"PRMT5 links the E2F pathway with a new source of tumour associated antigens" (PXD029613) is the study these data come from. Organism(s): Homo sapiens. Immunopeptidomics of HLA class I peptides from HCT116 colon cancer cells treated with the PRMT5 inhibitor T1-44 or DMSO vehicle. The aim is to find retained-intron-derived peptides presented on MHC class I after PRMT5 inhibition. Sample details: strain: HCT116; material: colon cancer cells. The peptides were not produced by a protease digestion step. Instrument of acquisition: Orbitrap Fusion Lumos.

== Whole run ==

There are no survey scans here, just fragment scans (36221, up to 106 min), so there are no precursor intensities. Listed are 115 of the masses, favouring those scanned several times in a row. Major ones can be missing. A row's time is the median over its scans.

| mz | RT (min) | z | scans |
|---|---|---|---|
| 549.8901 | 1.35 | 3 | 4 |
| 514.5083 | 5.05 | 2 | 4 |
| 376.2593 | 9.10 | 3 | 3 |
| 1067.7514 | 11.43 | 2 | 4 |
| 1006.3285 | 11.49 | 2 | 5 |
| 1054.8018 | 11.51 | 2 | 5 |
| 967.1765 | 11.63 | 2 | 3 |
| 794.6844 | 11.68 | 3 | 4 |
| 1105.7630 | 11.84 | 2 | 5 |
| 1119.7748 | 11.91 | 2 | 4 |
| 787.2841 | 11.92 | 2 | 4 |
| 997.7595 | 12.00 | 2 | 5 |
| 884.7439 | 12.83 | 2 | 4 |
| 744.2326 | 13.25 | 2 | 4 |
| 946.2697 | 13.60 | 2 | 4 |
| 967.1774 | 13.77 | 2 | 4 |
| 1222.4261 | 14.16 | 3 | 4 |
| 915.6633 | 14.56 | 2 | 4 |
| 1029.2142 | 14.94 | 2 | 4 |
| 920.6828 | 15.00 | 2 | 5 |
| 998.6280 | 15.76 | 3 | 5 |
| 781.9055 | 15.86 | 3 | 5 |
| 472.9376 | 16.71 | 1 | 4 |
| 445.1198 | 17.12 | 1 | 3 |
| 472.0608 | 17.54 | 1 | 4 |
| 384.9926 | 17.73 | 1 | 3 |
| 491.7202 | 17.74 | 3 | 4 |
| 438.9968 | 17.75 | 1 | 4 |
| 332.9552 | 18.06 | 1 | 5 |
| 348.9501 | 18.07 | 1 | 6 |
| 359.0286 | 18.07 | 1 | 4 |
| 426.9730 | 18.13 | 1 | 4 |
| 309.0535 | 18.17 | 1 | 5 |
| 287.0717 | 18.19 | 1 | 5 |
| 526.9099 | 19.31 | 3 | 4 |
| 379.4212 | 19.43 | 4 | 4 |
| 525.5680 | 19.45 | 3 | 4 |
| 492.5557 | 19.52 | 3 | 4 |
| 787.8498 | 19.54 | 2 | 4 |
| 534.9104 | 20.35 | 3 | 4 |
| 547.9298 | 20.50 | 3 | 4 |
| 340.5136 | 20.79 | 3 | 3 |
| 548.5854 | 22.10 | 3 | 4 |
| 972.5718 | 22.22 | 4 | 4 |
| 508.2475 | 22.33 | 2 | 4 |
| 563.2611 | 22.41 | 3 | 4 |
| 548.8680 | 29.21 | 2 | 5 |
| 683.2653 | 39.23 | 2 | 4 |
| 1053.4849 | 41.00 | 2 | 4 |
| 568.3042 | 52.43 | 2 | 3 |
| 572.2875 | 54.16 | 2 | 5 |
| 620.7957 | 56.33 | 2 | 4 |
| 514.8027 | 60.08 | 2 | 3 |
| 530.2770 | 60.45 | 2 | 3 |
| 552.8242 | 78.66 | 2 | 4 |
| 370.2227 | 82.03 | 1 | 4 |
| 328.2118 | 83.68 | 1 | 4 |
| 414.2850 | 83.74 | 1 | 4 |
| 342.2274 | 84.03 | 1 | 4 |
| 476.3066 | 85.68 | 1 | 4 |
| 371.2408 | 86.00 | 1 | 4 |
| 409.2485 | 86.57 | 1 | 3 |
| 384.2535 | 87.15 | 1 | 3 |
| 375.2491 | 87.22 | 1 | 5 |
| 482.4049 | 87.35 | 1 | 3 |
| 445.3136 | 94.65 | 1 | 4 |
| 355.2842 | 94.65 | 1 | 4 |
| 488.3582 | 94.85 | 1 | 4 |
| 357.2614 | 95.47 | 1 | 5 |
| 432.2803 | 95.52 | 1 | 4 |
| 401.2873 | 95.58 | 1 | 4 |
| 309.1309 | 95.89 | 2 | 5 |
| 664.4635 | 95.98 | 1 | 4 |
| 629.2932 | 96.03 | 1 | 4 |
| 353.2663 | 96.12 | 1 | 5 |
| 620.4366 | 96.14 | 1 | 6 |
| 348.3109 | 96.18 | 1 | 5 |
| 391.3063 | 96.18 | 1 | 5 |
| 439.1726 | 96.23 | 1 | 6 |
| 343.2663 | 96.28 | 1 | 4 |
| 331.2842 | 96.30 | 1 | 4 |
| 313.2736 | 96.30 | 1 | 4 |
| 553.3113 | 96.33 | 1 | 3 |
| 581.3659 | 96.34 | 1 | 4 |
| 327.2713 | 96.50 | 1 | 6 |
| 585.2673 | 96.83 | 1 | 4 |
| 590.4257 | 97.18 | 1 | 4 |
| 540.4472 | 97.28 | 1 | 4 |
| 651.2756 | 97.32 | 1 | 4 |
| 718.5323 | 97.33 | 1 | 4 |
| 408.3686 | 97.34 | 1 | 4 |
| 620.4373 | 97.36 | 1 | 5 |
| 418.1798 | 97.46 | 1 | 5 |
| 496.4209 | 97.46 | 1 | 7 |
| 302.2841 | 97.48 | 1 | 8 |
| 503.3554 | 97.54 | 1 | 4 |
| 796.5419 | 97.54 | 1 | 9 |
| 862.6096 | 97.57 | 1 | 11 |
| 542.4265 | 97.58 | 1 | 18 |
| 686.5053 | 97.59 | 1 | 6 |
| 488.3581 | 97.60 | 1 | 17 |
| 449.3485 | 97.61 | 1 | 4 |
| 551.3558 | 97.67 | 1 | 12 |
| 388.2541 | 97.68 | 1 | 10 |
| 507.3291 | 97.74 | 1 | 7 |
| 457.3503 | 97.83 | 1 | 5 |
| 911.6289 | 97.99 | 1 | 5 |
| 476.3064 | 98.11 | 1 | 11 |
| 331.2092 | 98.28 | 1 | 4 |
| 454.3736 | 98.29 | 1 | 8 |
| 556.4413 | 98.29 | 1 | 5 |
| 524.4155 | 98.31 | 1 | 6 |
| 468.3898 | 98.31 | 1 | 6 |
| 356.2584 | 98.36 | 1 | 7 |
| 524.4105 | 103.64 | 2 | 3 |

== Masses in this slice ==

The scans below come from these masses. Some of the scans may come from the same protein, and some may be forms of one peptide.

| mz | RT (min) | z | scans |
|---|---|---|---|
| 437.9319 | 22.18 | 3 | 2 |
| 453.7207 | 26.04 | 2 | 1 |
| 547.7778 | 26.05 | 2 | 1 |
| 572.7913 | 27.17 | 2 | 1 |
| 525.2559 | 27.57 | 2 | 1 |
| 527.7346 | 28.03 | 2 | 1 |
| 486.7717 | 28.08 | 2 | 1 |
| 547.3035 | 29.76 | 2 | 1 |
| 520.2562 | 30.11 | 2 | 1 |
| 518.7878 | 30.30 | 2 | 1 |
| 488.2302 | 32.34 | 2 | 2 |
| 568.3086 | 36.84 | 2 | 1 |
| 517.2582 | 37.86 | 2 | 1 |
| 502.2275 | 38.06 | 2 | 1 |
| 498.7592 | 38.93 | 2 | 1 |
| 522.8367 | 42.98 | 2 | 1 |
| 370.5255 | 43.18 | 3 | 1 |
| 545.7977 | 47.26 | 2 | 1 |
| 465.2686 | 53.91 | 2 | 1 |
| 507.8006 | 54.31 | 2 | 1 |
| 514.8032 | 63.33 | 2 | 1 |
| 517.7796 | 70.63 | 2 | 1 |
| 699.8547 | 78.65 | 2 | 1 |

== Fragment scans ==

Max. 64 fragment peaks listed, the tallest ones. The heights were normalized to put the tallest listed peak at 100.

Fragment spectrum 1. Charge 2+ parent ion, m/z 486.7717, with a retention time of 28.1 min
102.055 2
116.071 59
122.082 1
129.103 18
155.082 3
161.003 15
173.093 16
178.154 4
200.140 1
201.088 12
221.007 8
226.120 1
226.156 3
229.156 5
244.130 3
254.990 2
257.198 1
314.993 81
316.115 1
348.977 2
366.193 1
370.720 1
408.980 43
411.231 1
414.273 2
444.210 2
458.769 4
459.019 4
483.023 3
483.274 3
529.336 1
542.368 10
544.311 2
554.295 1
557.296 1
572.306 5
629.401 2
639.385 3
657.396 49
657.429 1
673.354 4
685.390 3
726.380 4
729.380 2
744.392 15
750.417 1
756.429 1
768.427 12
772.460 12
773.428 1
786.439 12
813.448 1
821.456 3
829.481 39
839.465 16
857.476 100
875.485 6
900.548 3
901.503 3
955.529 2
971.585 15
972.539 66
Ions assigned: 116.071 is y1 +P, 229.156 is y2 +L, 529.336 is y5 +KTA, 657.429 is y6 +K, 772.460 is y7 +D, 901.503 is y8 +E, 201.088 is b2 +AE, 316.115 is b3 +D, 444.210 is b4 +K, 572.306 is b5 +K, 673.354 is b6 +T, 744.392 is b7 +A, 857.476 is b8 +L, 554.295 is b5-H2O, 726.380 is b7-H2O, 839.465 is b8-H2O, 173.093 is a2, 544.311 is a5, 829.481 is a8, 972.539 is precursor, 414.273 is int(KTAL), 102.055 is E immonium
Best match: AEDKKTALP, confident

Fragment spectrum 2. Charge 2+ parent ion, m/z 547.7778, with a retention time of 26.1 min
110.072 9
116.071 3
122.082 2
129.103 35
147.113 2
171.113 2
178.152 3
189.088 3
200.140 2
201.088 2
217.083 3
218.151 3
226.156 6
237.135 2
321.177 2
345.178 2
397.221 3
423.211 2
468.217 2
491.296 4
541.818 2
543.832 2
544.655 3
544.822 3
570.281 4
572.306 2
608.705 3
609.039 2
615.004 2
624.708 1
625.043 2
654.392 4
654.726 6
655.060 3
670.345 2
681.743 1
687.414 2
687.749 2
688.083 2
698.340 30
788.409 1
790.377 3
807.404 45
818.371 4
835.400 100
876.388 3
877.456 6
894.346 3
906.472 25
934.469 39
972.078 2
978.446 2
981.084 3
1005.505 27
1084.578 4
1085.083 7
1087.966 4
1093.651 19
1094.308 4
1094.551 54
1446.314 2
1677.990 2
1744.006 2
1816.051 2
Ions assigned: 397.221 is y4, 423.211 is b3 +REH, 570.281 is b4 +F, 698.340 is b5 +Q, 835.400 is b6 +H, 934.469 is b7 +V, 1005.505 is b8 +A, 818.371 is b6-NH3, 670.345 is a5, 807.404 is a6, 906.472 is a7, 1094.551 is precursor, 171.113 is int(VA), 237.135 is int(HV), 110.072 is H immonium
Best match: REHFQHVAA, confident

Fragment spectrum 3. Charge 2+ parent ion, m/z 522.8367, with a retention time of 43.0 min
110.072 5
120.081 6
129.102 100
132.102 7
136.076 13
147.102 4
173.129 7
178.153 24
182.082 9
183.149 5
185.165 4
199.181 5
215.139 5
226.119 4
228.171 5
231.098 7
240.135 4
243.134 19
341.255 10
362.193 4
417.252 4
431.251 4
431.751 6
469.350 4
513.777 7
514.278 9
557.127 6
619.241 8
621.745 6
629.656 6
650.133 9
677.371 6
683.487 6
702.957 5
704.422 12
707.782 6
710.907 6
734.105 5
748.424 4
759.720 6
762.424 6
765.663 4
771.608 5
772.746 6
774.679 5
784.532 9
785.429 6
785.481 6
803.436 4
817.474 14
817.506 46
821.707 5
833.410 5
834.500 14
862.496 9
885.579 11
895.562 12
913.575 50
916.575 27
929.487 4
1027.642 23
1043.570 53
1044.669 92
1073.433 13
Ions assigned: 132.102 is y1 +I, 362.193 is y3 +TE, 704.422 is y6 +KTL, 817.506 is y7 +I, 916.575 is y8 +V, 228.171 is b2 +KV, 341.255 is b3 +I, 469.350 is b4 +K, 683.487 is b6 +TL, 784.532 is b7 +T, 913.575 is b8 +E, 243.134 is y2-H2O, 895.562 is b8-H2O, 885.579 is a8, 1044.669 is precursor
Best match: KVIKTLTEI, confident

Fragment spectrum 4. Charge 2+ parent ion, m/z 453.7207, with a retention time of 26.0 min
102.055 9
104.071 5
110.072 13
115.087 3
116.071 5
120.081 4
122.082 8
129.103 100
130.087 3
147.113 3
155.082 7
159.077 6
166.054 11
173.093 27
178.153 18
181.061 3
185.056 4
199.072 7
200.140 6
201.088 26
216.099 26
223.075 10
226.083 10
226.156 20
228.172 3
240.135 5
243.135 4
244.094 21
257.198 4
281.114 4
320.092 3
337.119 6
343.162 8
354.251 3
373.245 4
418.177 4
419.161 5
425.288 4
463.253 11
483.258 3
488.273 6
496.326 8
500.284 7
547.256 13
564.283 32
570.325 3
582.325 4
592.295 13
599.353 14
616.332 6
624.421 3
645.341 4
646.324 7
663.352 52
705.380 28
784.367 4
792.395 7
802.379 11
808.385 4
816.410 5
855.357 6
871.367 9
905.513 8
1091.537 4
Ions assigned: 166.054 is y1 +M(+15.99), 223.075 is y2 +G, 337.119 is y3 +N, 564.283 is y5 +KV, 663.352 is y6 +V, 792.395 is y7 +E, 244.094 is b2 +NE, 343.162 is b3 +V, 570.325 is b5 +KV, 159.077 is y2-CH4SO, 320.092 is y3-NH3, 418.177 is y4-H2O, 419.161 is y4-NH3, 500.284 is y5-CH4SO, 547.256 is y5-NH3, 599.353 is y6-CH4SO, 646.324 is y6-NH3, 226.083 is b2-H2O, 216.099 is a2, 102.055 is E immonium
Best match: NEVKVNGM(+15.99), confident
Probably co-isolated: AELEKSSAA, 2+, precursor 453.23. Ions: 201.088 is b2, 463.253 is y5, 592.295 is y6, 705.380 is y7, 816.410 is b8

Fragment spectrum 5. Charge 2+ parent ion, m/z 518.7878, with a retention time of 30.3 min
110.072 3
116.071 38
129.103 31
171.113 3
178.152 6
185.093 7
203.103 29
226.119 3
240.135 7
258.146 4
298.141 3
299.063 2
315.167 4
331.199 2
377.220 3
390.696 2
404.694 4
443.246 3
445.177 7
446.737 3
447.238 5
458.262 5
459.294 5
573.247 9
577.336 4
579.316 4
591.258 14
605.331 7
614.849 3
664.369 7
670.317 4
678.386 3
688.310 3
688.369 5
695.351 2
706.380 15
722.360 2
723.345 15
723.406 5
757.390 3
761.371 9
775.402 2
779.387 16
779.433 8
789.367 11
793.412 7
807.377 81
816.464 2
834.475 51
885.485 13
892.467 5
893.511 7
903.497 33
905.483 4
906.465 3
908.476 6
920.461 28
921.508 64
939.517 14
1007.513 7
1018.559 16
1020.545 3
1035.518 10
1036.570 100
Ions assigned: 116.071 is y1 +P, 203.103 is y2 +S, 331.199 is y3 +K, 579.316 is y5 +FT, 678.386 is y6 +V, 779.433 is y7 +T, 908.476 is y8 +E, 258.146 is b2 +KE, 458.262 is b4 +TV, 605.331 is b5 +F, 706.380 is b6 +T, 834.475 is b7 +K, 921.508 is b8 +S, 185.093 is y2-H2O, 240.135 is b2-H2O, 688.369 is b6-H2O, 816.464 is b7-H2O, 903.497 is b8-H2O, 577.336 is a5, 893.511 is a8, 1036.570 is precursor, 377.220 is int(FTK)
Best match: KETVFTKSP, confident

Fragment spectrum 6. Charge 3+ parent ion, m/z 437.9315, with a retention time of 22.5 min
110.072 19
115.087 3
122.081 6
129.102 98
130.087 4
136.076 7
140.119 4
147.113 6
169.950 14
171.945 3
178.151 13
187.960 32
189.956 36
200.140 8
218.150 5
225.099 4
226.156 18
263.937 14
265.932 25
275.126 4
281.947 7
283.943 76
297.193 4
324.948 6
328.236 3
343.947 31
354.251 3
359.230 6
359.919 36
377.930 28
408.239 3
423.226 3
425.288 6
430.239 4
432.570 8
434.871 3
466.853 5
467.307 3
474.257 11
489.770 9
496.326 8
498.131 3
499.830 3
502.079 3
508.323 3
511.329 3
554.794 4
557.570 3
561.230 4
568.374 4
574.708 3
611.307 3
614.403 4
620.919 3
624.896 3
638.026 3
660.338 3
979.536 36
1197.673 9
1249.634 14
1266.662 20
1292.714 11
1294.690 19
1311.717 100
Ions assigned: no assignments
Best match: none found

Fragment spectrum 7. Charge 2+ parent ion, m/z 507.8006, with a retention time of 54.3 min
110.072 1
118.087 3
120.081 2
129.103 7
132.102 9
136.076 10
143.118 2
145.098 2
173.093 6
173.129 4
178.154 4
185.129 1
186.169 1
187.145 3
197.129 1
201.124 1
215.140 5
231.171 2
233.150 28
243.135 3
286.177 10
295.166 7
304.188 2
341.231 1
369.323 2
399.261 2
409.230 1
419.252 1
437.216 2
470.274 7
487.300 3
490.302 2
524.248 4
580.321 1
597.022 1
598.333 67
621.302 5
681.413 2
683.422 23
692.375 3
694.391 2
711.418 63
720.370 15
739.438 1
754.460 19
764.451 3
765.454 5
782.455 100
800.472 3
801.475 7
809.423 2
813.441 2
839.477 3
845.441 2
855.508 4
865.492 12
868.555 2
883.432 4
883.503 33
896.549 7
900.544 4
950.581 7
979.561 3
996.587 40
Ions assigned: 132.102 is y1 +L, 233.150 is y2 +T, 304.188 is y3 +A, 341.231 is b3 +RLA, 470.274 is b4 +E, 598.333 is b5 +Q, 711.418 is b6 +I, 782.455 is b7 +A, 883.503 is b8 +T, 215.140 is y2-H2O, 286.177 is y3-H2O, 399.261 is y4-H2O, 580.321 is b5-H2O, 694.391 is b6-NH3, 764.451 is b7-H2O, 865.492 is b8-H2O, 683.422 is a6, 754.460 is a7, 855.508 is a8, 145.098 is int(AT-CO), 173.093 is int(AT), 185.129 is int(LA)
Best match: RLAEQIATL, probable; ALRQELATL, unlikely

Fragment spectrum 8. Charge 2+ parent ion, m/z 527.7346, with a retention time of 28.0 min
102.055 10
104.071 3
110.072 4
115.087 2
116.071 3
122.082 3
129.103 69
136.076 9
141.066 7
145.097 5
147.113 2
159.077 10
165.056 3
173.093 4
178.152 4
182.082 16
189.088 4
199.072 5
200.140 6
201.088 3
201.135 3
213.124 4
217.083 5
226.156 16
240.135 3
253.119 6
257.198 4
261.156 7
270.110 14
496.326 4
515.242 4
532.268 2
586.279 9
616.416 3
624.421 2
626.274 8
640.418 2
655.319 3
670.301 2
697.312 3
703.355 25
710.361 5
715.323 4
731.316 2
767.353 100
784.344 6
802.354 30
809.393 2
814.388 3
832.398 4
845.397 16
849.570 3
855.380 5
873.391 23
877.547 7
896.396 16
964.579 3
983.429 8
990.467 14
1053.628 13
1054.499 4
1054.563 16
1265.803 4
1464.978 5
Ions assigned: 182.082 is y1 +Y, 253.119 is y2 +A, 670.301 is y5 +RNM(+15.99), 767.353 is y6 +P, 896.396 is y7 +E, 983.429 is y8 +S, 159.077 is b2 +AS, 655.319 is b6, 802.354 is b7 +M(+15.99), 873.391 is b8 +A, 703.355 is y6-CH4SO, 832.398 is y7-CH4SO, 141.066 is b2-H2O, 270.110 is b3-H2O, 784.344 is b7-H2O, 809.393 is b8-CH4SO, 855.380 is b8-H2O, 845.397 is a8, 189.088 is int(SE-CO), 199.072 is int(SE-H2O), 217.083 is int(SE), 515.242 is int(PRNM(+15.99)), 586.279 is int(PRNM(+15.99)A), 102.055 is E immonium, 136.076 is Y immonium
Best match: ASEPRNM(+15.99)AY, confident

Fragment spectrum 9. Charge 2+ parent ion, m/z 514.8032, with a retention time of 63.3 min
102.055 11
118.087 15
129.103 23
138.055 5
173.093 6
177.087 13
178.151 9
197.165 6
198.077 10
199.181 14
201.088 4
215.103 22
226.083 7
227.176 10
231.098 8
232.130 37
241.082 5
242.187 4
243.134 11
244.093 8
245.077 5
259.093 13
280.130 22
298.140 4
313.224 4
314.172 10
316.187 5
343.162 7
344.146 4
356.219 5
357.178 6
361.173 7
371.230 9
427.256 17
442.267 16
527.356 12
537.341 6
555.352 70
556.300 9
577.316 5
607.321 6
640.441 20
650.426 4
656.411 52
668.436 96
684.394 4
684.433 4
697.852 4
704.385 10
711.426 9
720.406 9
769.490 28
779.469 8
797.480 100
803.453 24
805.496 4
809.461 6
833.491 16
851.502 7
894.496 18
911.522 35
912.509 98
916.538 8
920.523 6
Ions assigned: 118.087 is y1 +V, 232.130 is y2 +N, 361.173 is y3 +E, 242.187 is b2 +KI, 313.224 is b3 +A, 442.267 is b4 +E, 555.352 is b5 +L, 668.436 is b6 +L, 797.480 is b7 +E, 911.522 is b8 +N, 215.103 is y2-NH3, 343.162 is y3-H2O, 344.146 is y3-NH3, 537.341 is b5-H2O, 650.426 is b6-H2O, 779.469 is b7-H2O, 894.496 is b8-NH3, 527.356 is a5, 640.441 is a6, 769.490 is a7, 173.093 is int(AE-CO), 199.181 is int(LL-CO), 201.088 is int(AE), 226.083 is int(EN-H2O), 227.176 is int(LL), 243.134 is int(EL), 244.093 is int(EN), 314.172 is int(IAE), 356.219 is int(ELL), 357.178 is int(LEN), 427.256 is int(IAEL), 102.055 is E immonium
Best match: KIAELLENV, confident

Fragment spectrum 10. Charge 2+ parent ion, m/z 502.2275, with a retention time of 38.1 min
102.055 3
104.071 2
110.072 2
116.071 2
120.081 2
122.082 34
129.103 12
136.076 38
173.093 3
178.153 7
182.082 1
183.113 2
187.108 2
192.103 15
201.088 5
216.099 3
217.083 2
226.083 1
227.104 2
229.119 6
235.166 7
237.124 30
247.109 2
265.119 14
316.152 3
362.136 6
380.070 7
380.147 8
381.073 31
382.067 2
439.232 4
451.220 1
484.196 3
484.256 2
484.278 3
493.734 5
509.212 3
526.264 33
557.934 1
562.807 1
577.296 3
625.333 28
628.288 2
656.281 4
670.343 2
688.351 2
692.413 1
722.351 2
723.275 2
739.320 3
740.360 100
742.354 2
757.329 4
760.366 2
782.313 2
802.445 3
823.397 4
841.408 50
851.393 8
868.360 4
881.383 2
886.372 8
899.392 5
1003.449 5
Ions assigned: 760.366 is y6, 509.212 is b4, 656.281 is b5 +F, 757.329 is b6 +T, 886.372 is b7 +E, 229.119 is y2-H2O, 742.354 is y6-H2O, 226.083 is b2-H2O, 739.320 is b6-H2O, 868.360 is b7-H2O, 216.099 is a2, 628.288 is a5, 1003.449 is precursor, 102.055 is E immonium, 110.072 is H immonium, 120.081 is F immonium
Best match: NEQHFTEV, probable
Probably co-isolated: YTDVSTRY, 2+, precursor 502.74. Ions: 182.082 is y1, 265.119 is b2, 380.147 is b3, 439.232 is y3, 526.264 is y4, 625.333 is y5, 740.360 is y6, 823.397 is b7, 841.408 is y7

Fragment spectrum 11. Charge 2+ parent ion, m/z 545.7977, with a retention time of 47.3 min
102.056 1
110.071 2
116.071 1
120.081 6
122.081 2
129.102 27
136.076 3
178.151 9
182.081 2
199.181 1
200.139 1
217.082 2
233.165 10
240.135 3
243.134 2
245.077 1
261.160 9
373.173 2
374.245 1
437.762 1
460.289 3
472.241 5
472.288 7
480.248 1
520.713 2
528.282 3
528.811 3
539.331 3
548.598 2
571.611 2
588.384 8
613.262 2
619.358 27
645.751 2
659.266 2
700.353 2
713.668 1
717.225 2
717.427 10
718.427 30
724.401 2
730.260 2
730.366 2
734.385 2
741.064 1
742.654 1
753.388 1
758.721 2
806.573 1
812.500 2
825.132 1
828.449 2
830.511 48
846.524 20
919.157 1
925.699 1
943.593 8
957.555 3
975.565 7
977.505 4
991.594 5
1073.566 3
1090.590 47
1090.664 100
Ions assigned: 472.288 is y4, 619.358 is y5 +F, 718.427 is y6 +V, 846.524 is y7 +K, 975.565 is y8 +E, 245.077 is b2 +DE, 373.173 is b3 +K, 472.241 is b4 +V, 480.248 is b8^2, 957.555 is y8-H2O, 217.082 is a2, 1090.590 is precursor, 102.056 is E immonium, 120.081 is F immonium
Best match: DEKVFPRSI, confident

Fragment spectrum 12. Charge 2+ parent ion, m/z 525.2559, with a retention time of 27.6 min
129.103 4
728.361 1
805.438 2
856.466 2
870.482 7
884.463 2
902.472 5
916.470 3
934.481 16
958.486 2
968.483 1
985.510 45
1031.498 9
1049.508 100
Ions assigned: 805.438 is y6, 934.481 is y7 +E, 728.361 is b6, 884.463 is b7 +R, 870.482 is y7-CH4SO, 916.470 is y7-H2O, 856.466 is a7, 1049.508 is precursor
Best match: DEREVVRM(+15.99), probable

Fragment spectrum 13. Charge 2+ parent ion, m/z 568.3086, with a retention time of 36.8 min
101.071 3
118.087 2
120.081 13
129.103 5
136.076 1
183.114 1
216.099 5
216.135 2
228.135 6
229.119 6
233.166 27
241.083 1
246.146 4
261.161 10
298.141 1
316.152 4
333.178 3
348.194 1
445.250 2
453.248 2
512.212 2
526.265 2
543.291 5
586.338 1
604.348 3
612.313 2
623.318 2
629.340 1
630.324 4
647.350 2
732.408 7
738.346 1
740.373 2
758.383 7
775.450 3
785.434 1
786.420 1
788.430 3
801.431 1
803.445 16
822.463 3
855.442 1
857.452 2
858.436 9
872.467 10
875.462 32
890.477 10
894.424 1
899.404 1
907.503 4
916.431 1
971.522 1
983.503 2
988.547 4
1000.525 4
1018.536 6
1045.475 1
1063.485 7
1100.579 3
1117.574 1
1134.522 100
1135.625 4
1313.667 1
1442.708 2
Ions assigned: 118.087 is y1 +V, 246.146 is y2 +Q, 333.178 is y3 +S, 788.430 is y7, 875.462 is y8 +S, 988.547 is y9 +L, 261.161 is b2 +FL, 348.194 is b3 +S, 604.348 is b5 +KQ, 732.408 is b6 +Q, 803.445 is b7 +A, 890.477 is b8 +S, 1018.536 is b9 +Q, 228.135 is y2-H2O, 229.119 is y2-NH3, 316.152 is y3-NH3, 857.452 is y8-H2O, 858.436 is y8-NH3, 971.522 is y9-NH3, 586.338 is b5-H2O, 785.434 is b7-H2O, 786.420 is b7-NH3, 872.467 is b8-H2O, 1000.525 is b9-H2O, 233.166 is a2, 775.450 is a7, 216.099 is int(SQ), 216.135 is int(SK), 101.071 is Q immonium, 120.081 is F immonium
Best match: FLSKQQASQV, confident

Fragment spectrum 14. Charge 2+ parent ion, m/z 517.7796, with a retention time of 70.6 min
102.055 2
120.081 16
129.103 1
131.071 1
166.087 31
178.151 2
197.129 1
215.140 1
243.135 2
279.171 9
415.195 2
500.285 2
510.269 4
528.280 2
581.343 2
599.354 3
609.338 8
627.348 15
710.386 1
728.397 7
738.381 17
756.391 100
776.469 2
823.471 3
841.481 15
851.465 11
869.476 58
Ions assigned: 166.087 is y1 +F, 279.171 is y2 +L, 776.469 is y6, 415.195 is b3 +EER, 528.280 is b4 +I, 627.348 is b5 +V, 756.391 is b6 +E, 869.476 is b7 +L, 510.269 is b4-H2O, 609.338 is b5-H2O, 738.381 is b6-H2O, 851.465 is b7-H2O, 102.055 is a1, 500.285 is a4, 599.354 is a5, 728.397 is a6, 841.481 is a7, 215.140 is int(EL-CO), 243.135 is int(EL), 120.081 is F immonium
Best match: EERIVELF, confident

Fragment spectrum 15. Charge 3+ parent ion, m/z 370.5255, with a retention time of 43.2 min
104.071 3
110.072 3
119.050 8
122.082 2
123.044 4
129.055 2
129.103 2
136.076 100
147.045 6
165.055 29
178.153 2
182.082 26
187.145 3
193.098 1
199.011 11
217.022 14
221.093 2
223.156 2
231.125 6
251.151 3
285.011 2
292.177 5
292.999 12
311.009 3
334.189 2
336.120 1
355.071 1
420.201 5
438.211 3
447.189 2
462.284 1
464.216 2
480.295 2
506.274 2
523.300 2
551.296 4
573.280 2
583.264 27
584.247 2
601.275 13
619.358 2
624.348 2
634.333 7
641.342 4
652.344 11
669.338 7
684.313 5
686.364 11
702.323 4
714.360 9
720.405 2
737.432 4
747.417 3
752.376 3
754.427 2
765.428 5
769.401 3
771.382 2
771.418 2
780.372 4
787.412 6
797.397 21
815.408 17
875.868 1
Ions assigned: 182.082 is y1 +Y, 221.093 is b2 +YG, 336.120 is b3 +D, 464.216 is b4 +K, 601.275 is b5 +H, 714.360 is b6 +I, 815.408 is b7 +T, 447.189 is b4-NH3, 583.264 is b5-H2O, 584.247 is b5-NH3, 797.397 is b7-H2O, 193.098 is a2, 573.280 is a5, 686.364 is a6, 787.412 is a7, 223.156 is int(HI-CO), 251.151 is int(HI), 438.211 is int(GDKH), 480.295 is int(KHIT), 110.072 is H immonium, 136.076 is Y immonium
Best match: YGDKHITLY, confident

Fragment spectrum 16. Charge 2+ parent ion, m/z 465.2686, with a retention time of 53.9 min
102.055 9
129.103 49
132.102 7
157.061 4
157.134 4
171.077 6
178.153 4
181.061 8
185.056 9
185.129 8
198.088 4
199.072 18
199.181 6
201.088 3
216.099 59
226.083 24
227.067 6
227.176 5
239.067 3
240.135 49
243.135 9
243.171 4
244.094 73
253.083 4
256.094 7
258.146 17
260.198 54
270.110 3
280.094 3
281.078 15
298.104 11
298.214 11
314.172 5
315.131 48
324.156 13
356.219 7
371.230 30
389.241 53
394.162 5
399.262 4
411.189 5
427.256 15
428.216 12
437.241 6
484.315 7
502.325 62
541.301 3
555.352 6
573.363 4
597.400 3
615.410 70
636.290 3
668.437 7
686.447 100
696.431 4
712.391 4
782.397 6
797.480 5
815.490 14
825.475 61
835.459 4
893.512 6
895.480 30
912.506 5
Ions assigned: 132.102 is y1 +L, 260.198 is y2 +K, 389.241 is y3 +E, 502.325 is y4 +I, 615.410 is y5 +L, 686.447 is y6 +A, 815.490 is y7 +E, 244.094 is b2 +NE, 315.131 is b3 +A, 428.216 is b4 +L, 541.301 is b5 +I, 243.171 is y2-NH3, 371.230 is y3-H2O, 484.315 is y4-H2O, 597.400 is y5-H2O, 668.437 is y6-H2O, 797.480 is y7-H2O, 226.083 is b2-H2O, 227.067 is b2-NH3, 298.104 is b3-NH3, 411.189 is b4-NH3, 216.099 is a2, 157.134 is int(AL-CO), 185.129 is int(AL), 199.181 is int(LI-CO), 201.088 is int(EA), 227.176 is int(LI), 240.135 is int(EK-H2O), 243.135 is int(IE), 258.146 is int(EK), 298.214 is int(ALI), 314.172 is int(EAL), 356.219 is int(LIE), 427.256 is int(EALI), 102.055 is E immonium
Best match: NEALIEKL, probable

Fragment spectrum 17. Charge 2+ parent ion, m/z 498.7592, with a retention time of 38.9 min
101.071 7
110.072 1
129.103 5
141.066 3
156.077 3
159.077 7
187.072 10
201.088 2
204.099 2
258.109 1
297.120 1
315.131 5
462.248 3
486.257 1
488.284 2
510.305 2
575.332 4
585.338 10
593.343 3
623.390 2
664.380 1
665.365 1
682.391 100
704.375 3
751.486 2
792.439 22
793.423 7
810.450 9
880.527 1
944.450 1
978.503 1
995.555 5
Ions assigned: 488.284 is y4, 585.338 is y5 +P, 682.391 is y6 +P, 810.450 is y7 +Q, 187.072 is b2 +GE, 315.131 is b3 +Q, 201.088 is y2-H2O, 664.380 is y6-H2O, 665.365 is y6-NH3, 792.439 is y7-H2O, 793.423 is y7-NH3, 297.120 is b3-H2O, 159.077 is a2, 258.109 is int(EQ), 593.343 is int(PPRLE), 101.071 is Q immonium
Best match: GEQPPRLEA, confident
Probably co-isolated: DEKILIQH, 2+, precursor 498.28. Ions: 156.077 is y1, 486.257 is b4, 510.305 is y4, 623.390 is y5, 751.486 is y6, 880.527 is y7

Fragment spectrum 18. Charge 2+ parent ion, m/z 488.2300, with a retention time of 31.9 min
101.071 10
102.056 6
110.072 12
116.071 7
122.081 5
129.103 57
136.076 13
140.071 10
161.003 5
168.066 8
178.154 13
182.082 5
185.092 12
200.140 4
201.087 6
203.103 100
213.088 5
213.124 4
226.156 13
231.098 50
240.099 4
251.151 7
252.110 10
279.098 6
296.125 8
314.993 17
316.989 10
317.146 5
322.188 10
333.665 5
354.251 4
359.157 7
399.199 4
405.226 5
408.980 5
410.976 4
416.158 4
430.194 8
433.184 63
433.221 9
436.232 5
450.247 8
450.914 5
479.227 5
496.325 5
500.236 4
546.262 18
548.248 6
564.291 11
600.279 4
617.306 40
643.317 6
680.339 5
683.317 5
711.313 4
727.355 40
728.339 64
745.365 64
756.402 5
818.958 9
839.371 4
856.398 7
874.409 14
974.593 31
Ions assigned: 182.082 is y1 +Y, 296.125 is y2 +N, 433.184 is y3 +H, 617.306 is y5 +AI, 745.365 is y6 +Q, 874.409 is y7 +E, 231.098 is b2 +TE, 359.157 is b3 +Q, 430.194 is b4 +A, 680.339 is b6 +IH, 279.098 is y2-NH3, 416.158 is y3-NH3, 600.279 is y5-NH3, 728.339 is y6-NH3, 856.398 is y7-H2O, 213.088 is b2-H2O, 203.103 is a2, 479.227 is precursor-H2O^2, 251.151 is int(IH), 252.110 is int(HN), 322.188 is int(AIH), 436.232 is int(AIHN), 450.247 is int(QAIH), 101.071 is Q immonium, 102.056 is E immonium, 110.072 is H immonium, 136.076 is Y immonium
Best match: TEQAIHNY, confident

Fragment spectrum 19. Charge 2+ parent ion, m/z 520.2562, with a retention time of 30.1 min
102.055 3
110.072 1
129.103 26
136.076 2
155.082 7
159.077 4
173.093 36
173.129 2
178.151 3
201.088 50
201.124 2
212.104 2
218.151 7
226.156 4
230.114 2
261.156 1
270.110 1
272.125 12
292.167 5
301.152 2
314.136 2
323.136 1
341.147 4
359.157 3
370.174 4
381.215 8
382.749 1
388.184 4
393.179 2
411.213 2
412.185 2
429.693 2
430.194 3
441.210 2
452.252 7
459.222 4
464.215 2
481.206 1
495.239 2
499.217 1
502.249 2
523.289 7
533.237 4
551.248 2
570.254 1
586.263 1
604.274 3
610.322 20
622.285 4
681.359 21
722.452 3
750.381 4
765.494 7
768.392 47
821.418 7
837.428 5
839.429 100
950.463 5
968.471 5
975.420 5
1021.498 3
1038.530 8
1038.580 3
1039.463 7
Ions assigned: 218.151 is y2 +KA, 381.215 is y3 +Y, 452.252 is y4 +A, 523.289 is y5 +A, 610.322 is y6 +S, 681.359 is y7 +A, 768.392 is y8 +S, 839.429 is y9 +A, 968.471 is y10 +E, 201.088 is b2 +AE, 272.125 is b3 +A, 359.157 is b4 +S, 430.194 is b5 +A, 950.463 is b10, 201.124 is y2-NH3, 750.381 is y8-H2O, 821.418 is y9-H2O, 411.213 is y9-H2O^2, 341.147 is b4-H2O, 412.185 is b5-H2O, 499.217 is b6-H2O, 570.254 is b7-H2O, 173.093 is a2, 159.077 is int(AS), 212.104 is int(ASA-H2O), 230.114 is int(ASA), 292.167 is int(YK), 301.152 is int(ASAA), 393.179 is int(SAAY), 102.055 is E immonium, 136.076 is Y immonium
Best match: AEASASAAYKA, confident

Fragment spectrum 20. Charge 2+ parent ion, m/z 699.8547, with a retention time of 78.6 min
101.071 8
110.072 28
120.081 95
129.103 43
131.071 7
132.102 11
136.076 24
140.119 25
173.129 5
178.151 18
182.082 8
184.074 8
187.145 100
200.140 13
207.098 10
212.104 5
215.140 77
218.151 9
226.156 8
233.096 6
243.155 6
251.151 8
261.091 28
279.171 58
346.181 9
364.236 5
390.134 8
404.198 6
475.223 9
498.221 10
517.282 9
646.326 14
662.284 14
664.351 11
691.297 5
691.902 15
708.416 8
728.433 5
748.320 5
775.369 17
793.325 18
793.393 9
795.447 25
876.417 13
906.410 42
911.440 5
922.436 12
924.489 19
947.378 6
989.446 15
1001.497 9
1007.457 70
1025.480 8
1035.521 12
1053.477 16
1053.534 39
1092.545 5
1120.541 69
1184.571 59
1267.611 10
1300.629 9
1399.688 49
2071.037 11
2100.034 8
Ions assigned: 132.102 is y1 +L, 279.171 is y2 +F, 708.416 is y6, 795.447 is y7 +S, 924.489 is y8 +E, 1053.534 is y9 +E, 1184.571 is y10 +M, 215.140 is b2 +TL, 346.181 is b3 +M, 475.223 is b4 +E, 691.297 is b6 +ES, 748.320 is b7 +G, 876.417 is b8 +K, 1007.457 is b9 +M, 1120.541 is b10 +I, 1267.611 is b11 +F, 1035.521 is y9-H2O, 989.446 is b9-H2O, 187.145 is a2, 1092.545 is a10, 233.096 is int(ME-CO), 261.091 is int(ME), 390.134 is int(MEE), 404.198 is int(SGKM), 120.081 is F immonium
Best match: TLMEESGKMIFL, confident

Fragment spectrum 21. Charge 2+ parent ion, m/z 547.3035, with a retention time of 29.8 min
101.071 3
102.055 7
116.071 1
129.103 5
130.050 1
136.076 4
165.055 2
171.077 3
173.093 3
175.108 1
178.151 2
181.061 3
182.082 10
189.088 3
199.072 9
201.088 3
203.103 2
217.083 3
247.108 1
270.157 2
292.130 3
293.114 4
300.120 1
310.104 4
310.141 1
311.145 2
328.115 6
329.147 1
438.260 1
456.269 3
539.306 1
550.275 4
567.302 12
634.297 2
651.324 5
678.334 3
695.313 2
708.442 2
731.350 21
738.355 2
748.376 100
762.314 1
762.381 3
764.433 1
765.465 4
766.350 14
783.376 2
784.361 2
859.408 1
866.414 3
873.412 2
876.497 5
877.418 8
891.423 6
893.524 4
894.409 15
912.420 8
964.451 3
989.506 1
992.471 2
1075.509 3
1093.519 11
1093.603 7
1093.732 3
Ions assigned: 708.442 is y6, 765.465 is y7 +G, 893.524 is y8 +Q, 201.088 is b2 +AE, 329.147 is b3 +Q, 876.497 is y8-NH3, 438.260 is y8-H2O^2, 173.093 is a2, 1093.603 is precursor, 101.071 is Q immonium, 102.055 is E immonium
Best match: AEQGPILTKH, probable
Probably co-isolated: ESEPGRGAQY, 2+, precursor 547.25. Ions: 182.082 is y1, 217.083 is b2, 310.141 is y2, 651.324 is y6, 748.376 is y7, 784.361 is b8, 877.418 is y8, 912.420 is b9, 964.451 is y9

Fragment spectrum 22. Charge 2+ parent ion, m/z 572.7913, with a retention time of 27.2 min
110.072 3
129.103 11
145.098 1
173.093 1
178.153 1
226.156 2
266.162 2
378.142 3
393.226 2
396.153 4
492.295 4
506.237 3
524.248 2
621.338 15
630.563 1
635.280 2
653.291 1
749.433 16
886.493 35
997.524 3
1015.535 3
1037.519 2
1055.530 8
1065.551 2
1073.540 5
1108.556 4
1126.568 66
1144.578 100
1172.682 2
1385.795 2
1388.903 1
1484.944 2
Ions assigned: 393.226 is y3 +FRA, 492.295 is y4 +V, 621.338 is y5 +E, 749.433 is y6 +K, 886.493 is y7 +H, 1015.535 is y8 +E, 396.153 is b3 +EEH, 524.248 is b4 +K, 653.291 is b5 +E, 1055.530 is b8 +VFR, 997.524 is y8-H2O, 378.142 is b3-H2O, 506.237 is b4-H2O, 635.280 is b5-H2O, 1037.519 is b8-H2O, 1144.578 is precursor, 110.072 is H immonium
Best match: EEHKEVFRA, confident

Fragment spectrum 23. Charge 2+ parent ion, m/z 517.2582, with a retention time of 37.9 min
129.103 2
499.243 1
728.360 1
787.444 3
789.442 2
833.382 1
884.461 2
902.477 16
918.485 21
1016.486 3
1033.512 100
Compared with scan 12, the neutral mass is about 16.00 Da lighter. Shared peaks include scan 12's b6 and b7. Shifted by that mass: scan 12's y6 to 789.442, y7 to 918.485.
Ions assigned: 789.442 is y6, 918.485 is y7 +E, 728.360 is b6, 884.461 is b7 +R, 1033.512 is precursor
Best match: DEREVVRM, confident

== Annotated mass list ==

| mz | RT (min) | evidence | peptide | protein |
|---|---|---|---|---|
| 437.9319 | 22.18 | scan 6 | not assigned | - |
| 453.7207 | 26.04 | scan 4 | NEVKVNGM(+15.99) | REV1 |
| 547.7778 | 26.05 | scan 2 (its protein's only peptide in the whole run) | REHFQHVAA | ADNP (rests on one peptide) |
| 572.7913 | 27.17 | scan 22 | EEHKEVFRA | REV1 |
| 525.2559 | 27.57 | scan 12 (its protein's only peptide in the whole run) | DEREVVRM(+15.99) | POLRMT (rests on one peptide) |
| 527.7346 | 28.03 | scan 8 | ASEPRNM(+15.99)AY | SBNO1 |
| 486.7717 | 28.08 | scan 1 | AEDKKTALP | CCDC93 |
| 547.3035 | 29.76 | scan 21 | AEQGPILTKH | ILF3 |
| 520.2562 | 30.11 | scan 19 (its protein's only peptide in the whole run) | AEASASAAYKA | SPEN (rests on one peptide) |
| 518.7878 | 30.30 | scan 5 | KETVFTKSP | RPS2 |
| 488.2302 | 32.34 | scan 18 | TEQAIHNY | VPS18 |
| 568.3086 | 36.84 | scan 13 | FLSKQQASQV | PROS1 |
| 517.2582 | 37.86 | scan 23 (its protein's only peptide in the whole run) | DEREVVRM | POLRMT (rests on one peptide) |
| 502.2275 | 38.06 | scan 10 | NEQHFTEV | TP53BP2 |
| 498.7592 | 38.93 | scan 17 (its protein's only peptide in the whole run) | GEQPPRLEA | CEP68 (rests on one peptide) |
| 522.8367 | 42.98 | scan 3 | KVIKTLTEI | STXBP1 |
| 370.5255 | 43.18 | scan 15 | YGDKHITLY | SUPT6H |
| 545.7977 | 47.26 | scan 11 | DEKVFPRSI | ATP13A1 |
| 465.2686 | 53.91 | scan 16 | NEALIEKL | SRP54 |
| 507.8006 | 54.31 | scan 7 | RLAEQIATL | STXBP1 |
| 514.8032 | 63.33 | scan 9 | KIAELLENV | USP10 |
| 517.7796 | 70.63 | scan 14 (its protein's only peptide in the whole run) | EERIVELF | STAT3 (rests on one peptide) |
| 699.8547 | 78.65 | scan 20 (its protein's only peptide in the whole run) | TLMEESGKMIFL | ERCC6L (rests on one peptide) |

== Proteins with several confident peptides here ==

- Scans 3 and 7: 2 peptides of Syntaxin-binding protein 1 (STXBP1, P61764). These scans cover residues 125-133 and 171-179 of its 594 residues.
- Scans 4 and 22: 2 peptides of DNA repair protein REV1 (REV1, Q9UBZ9). These scans cover residues 179-186 and 867-875 of its 1251 residues.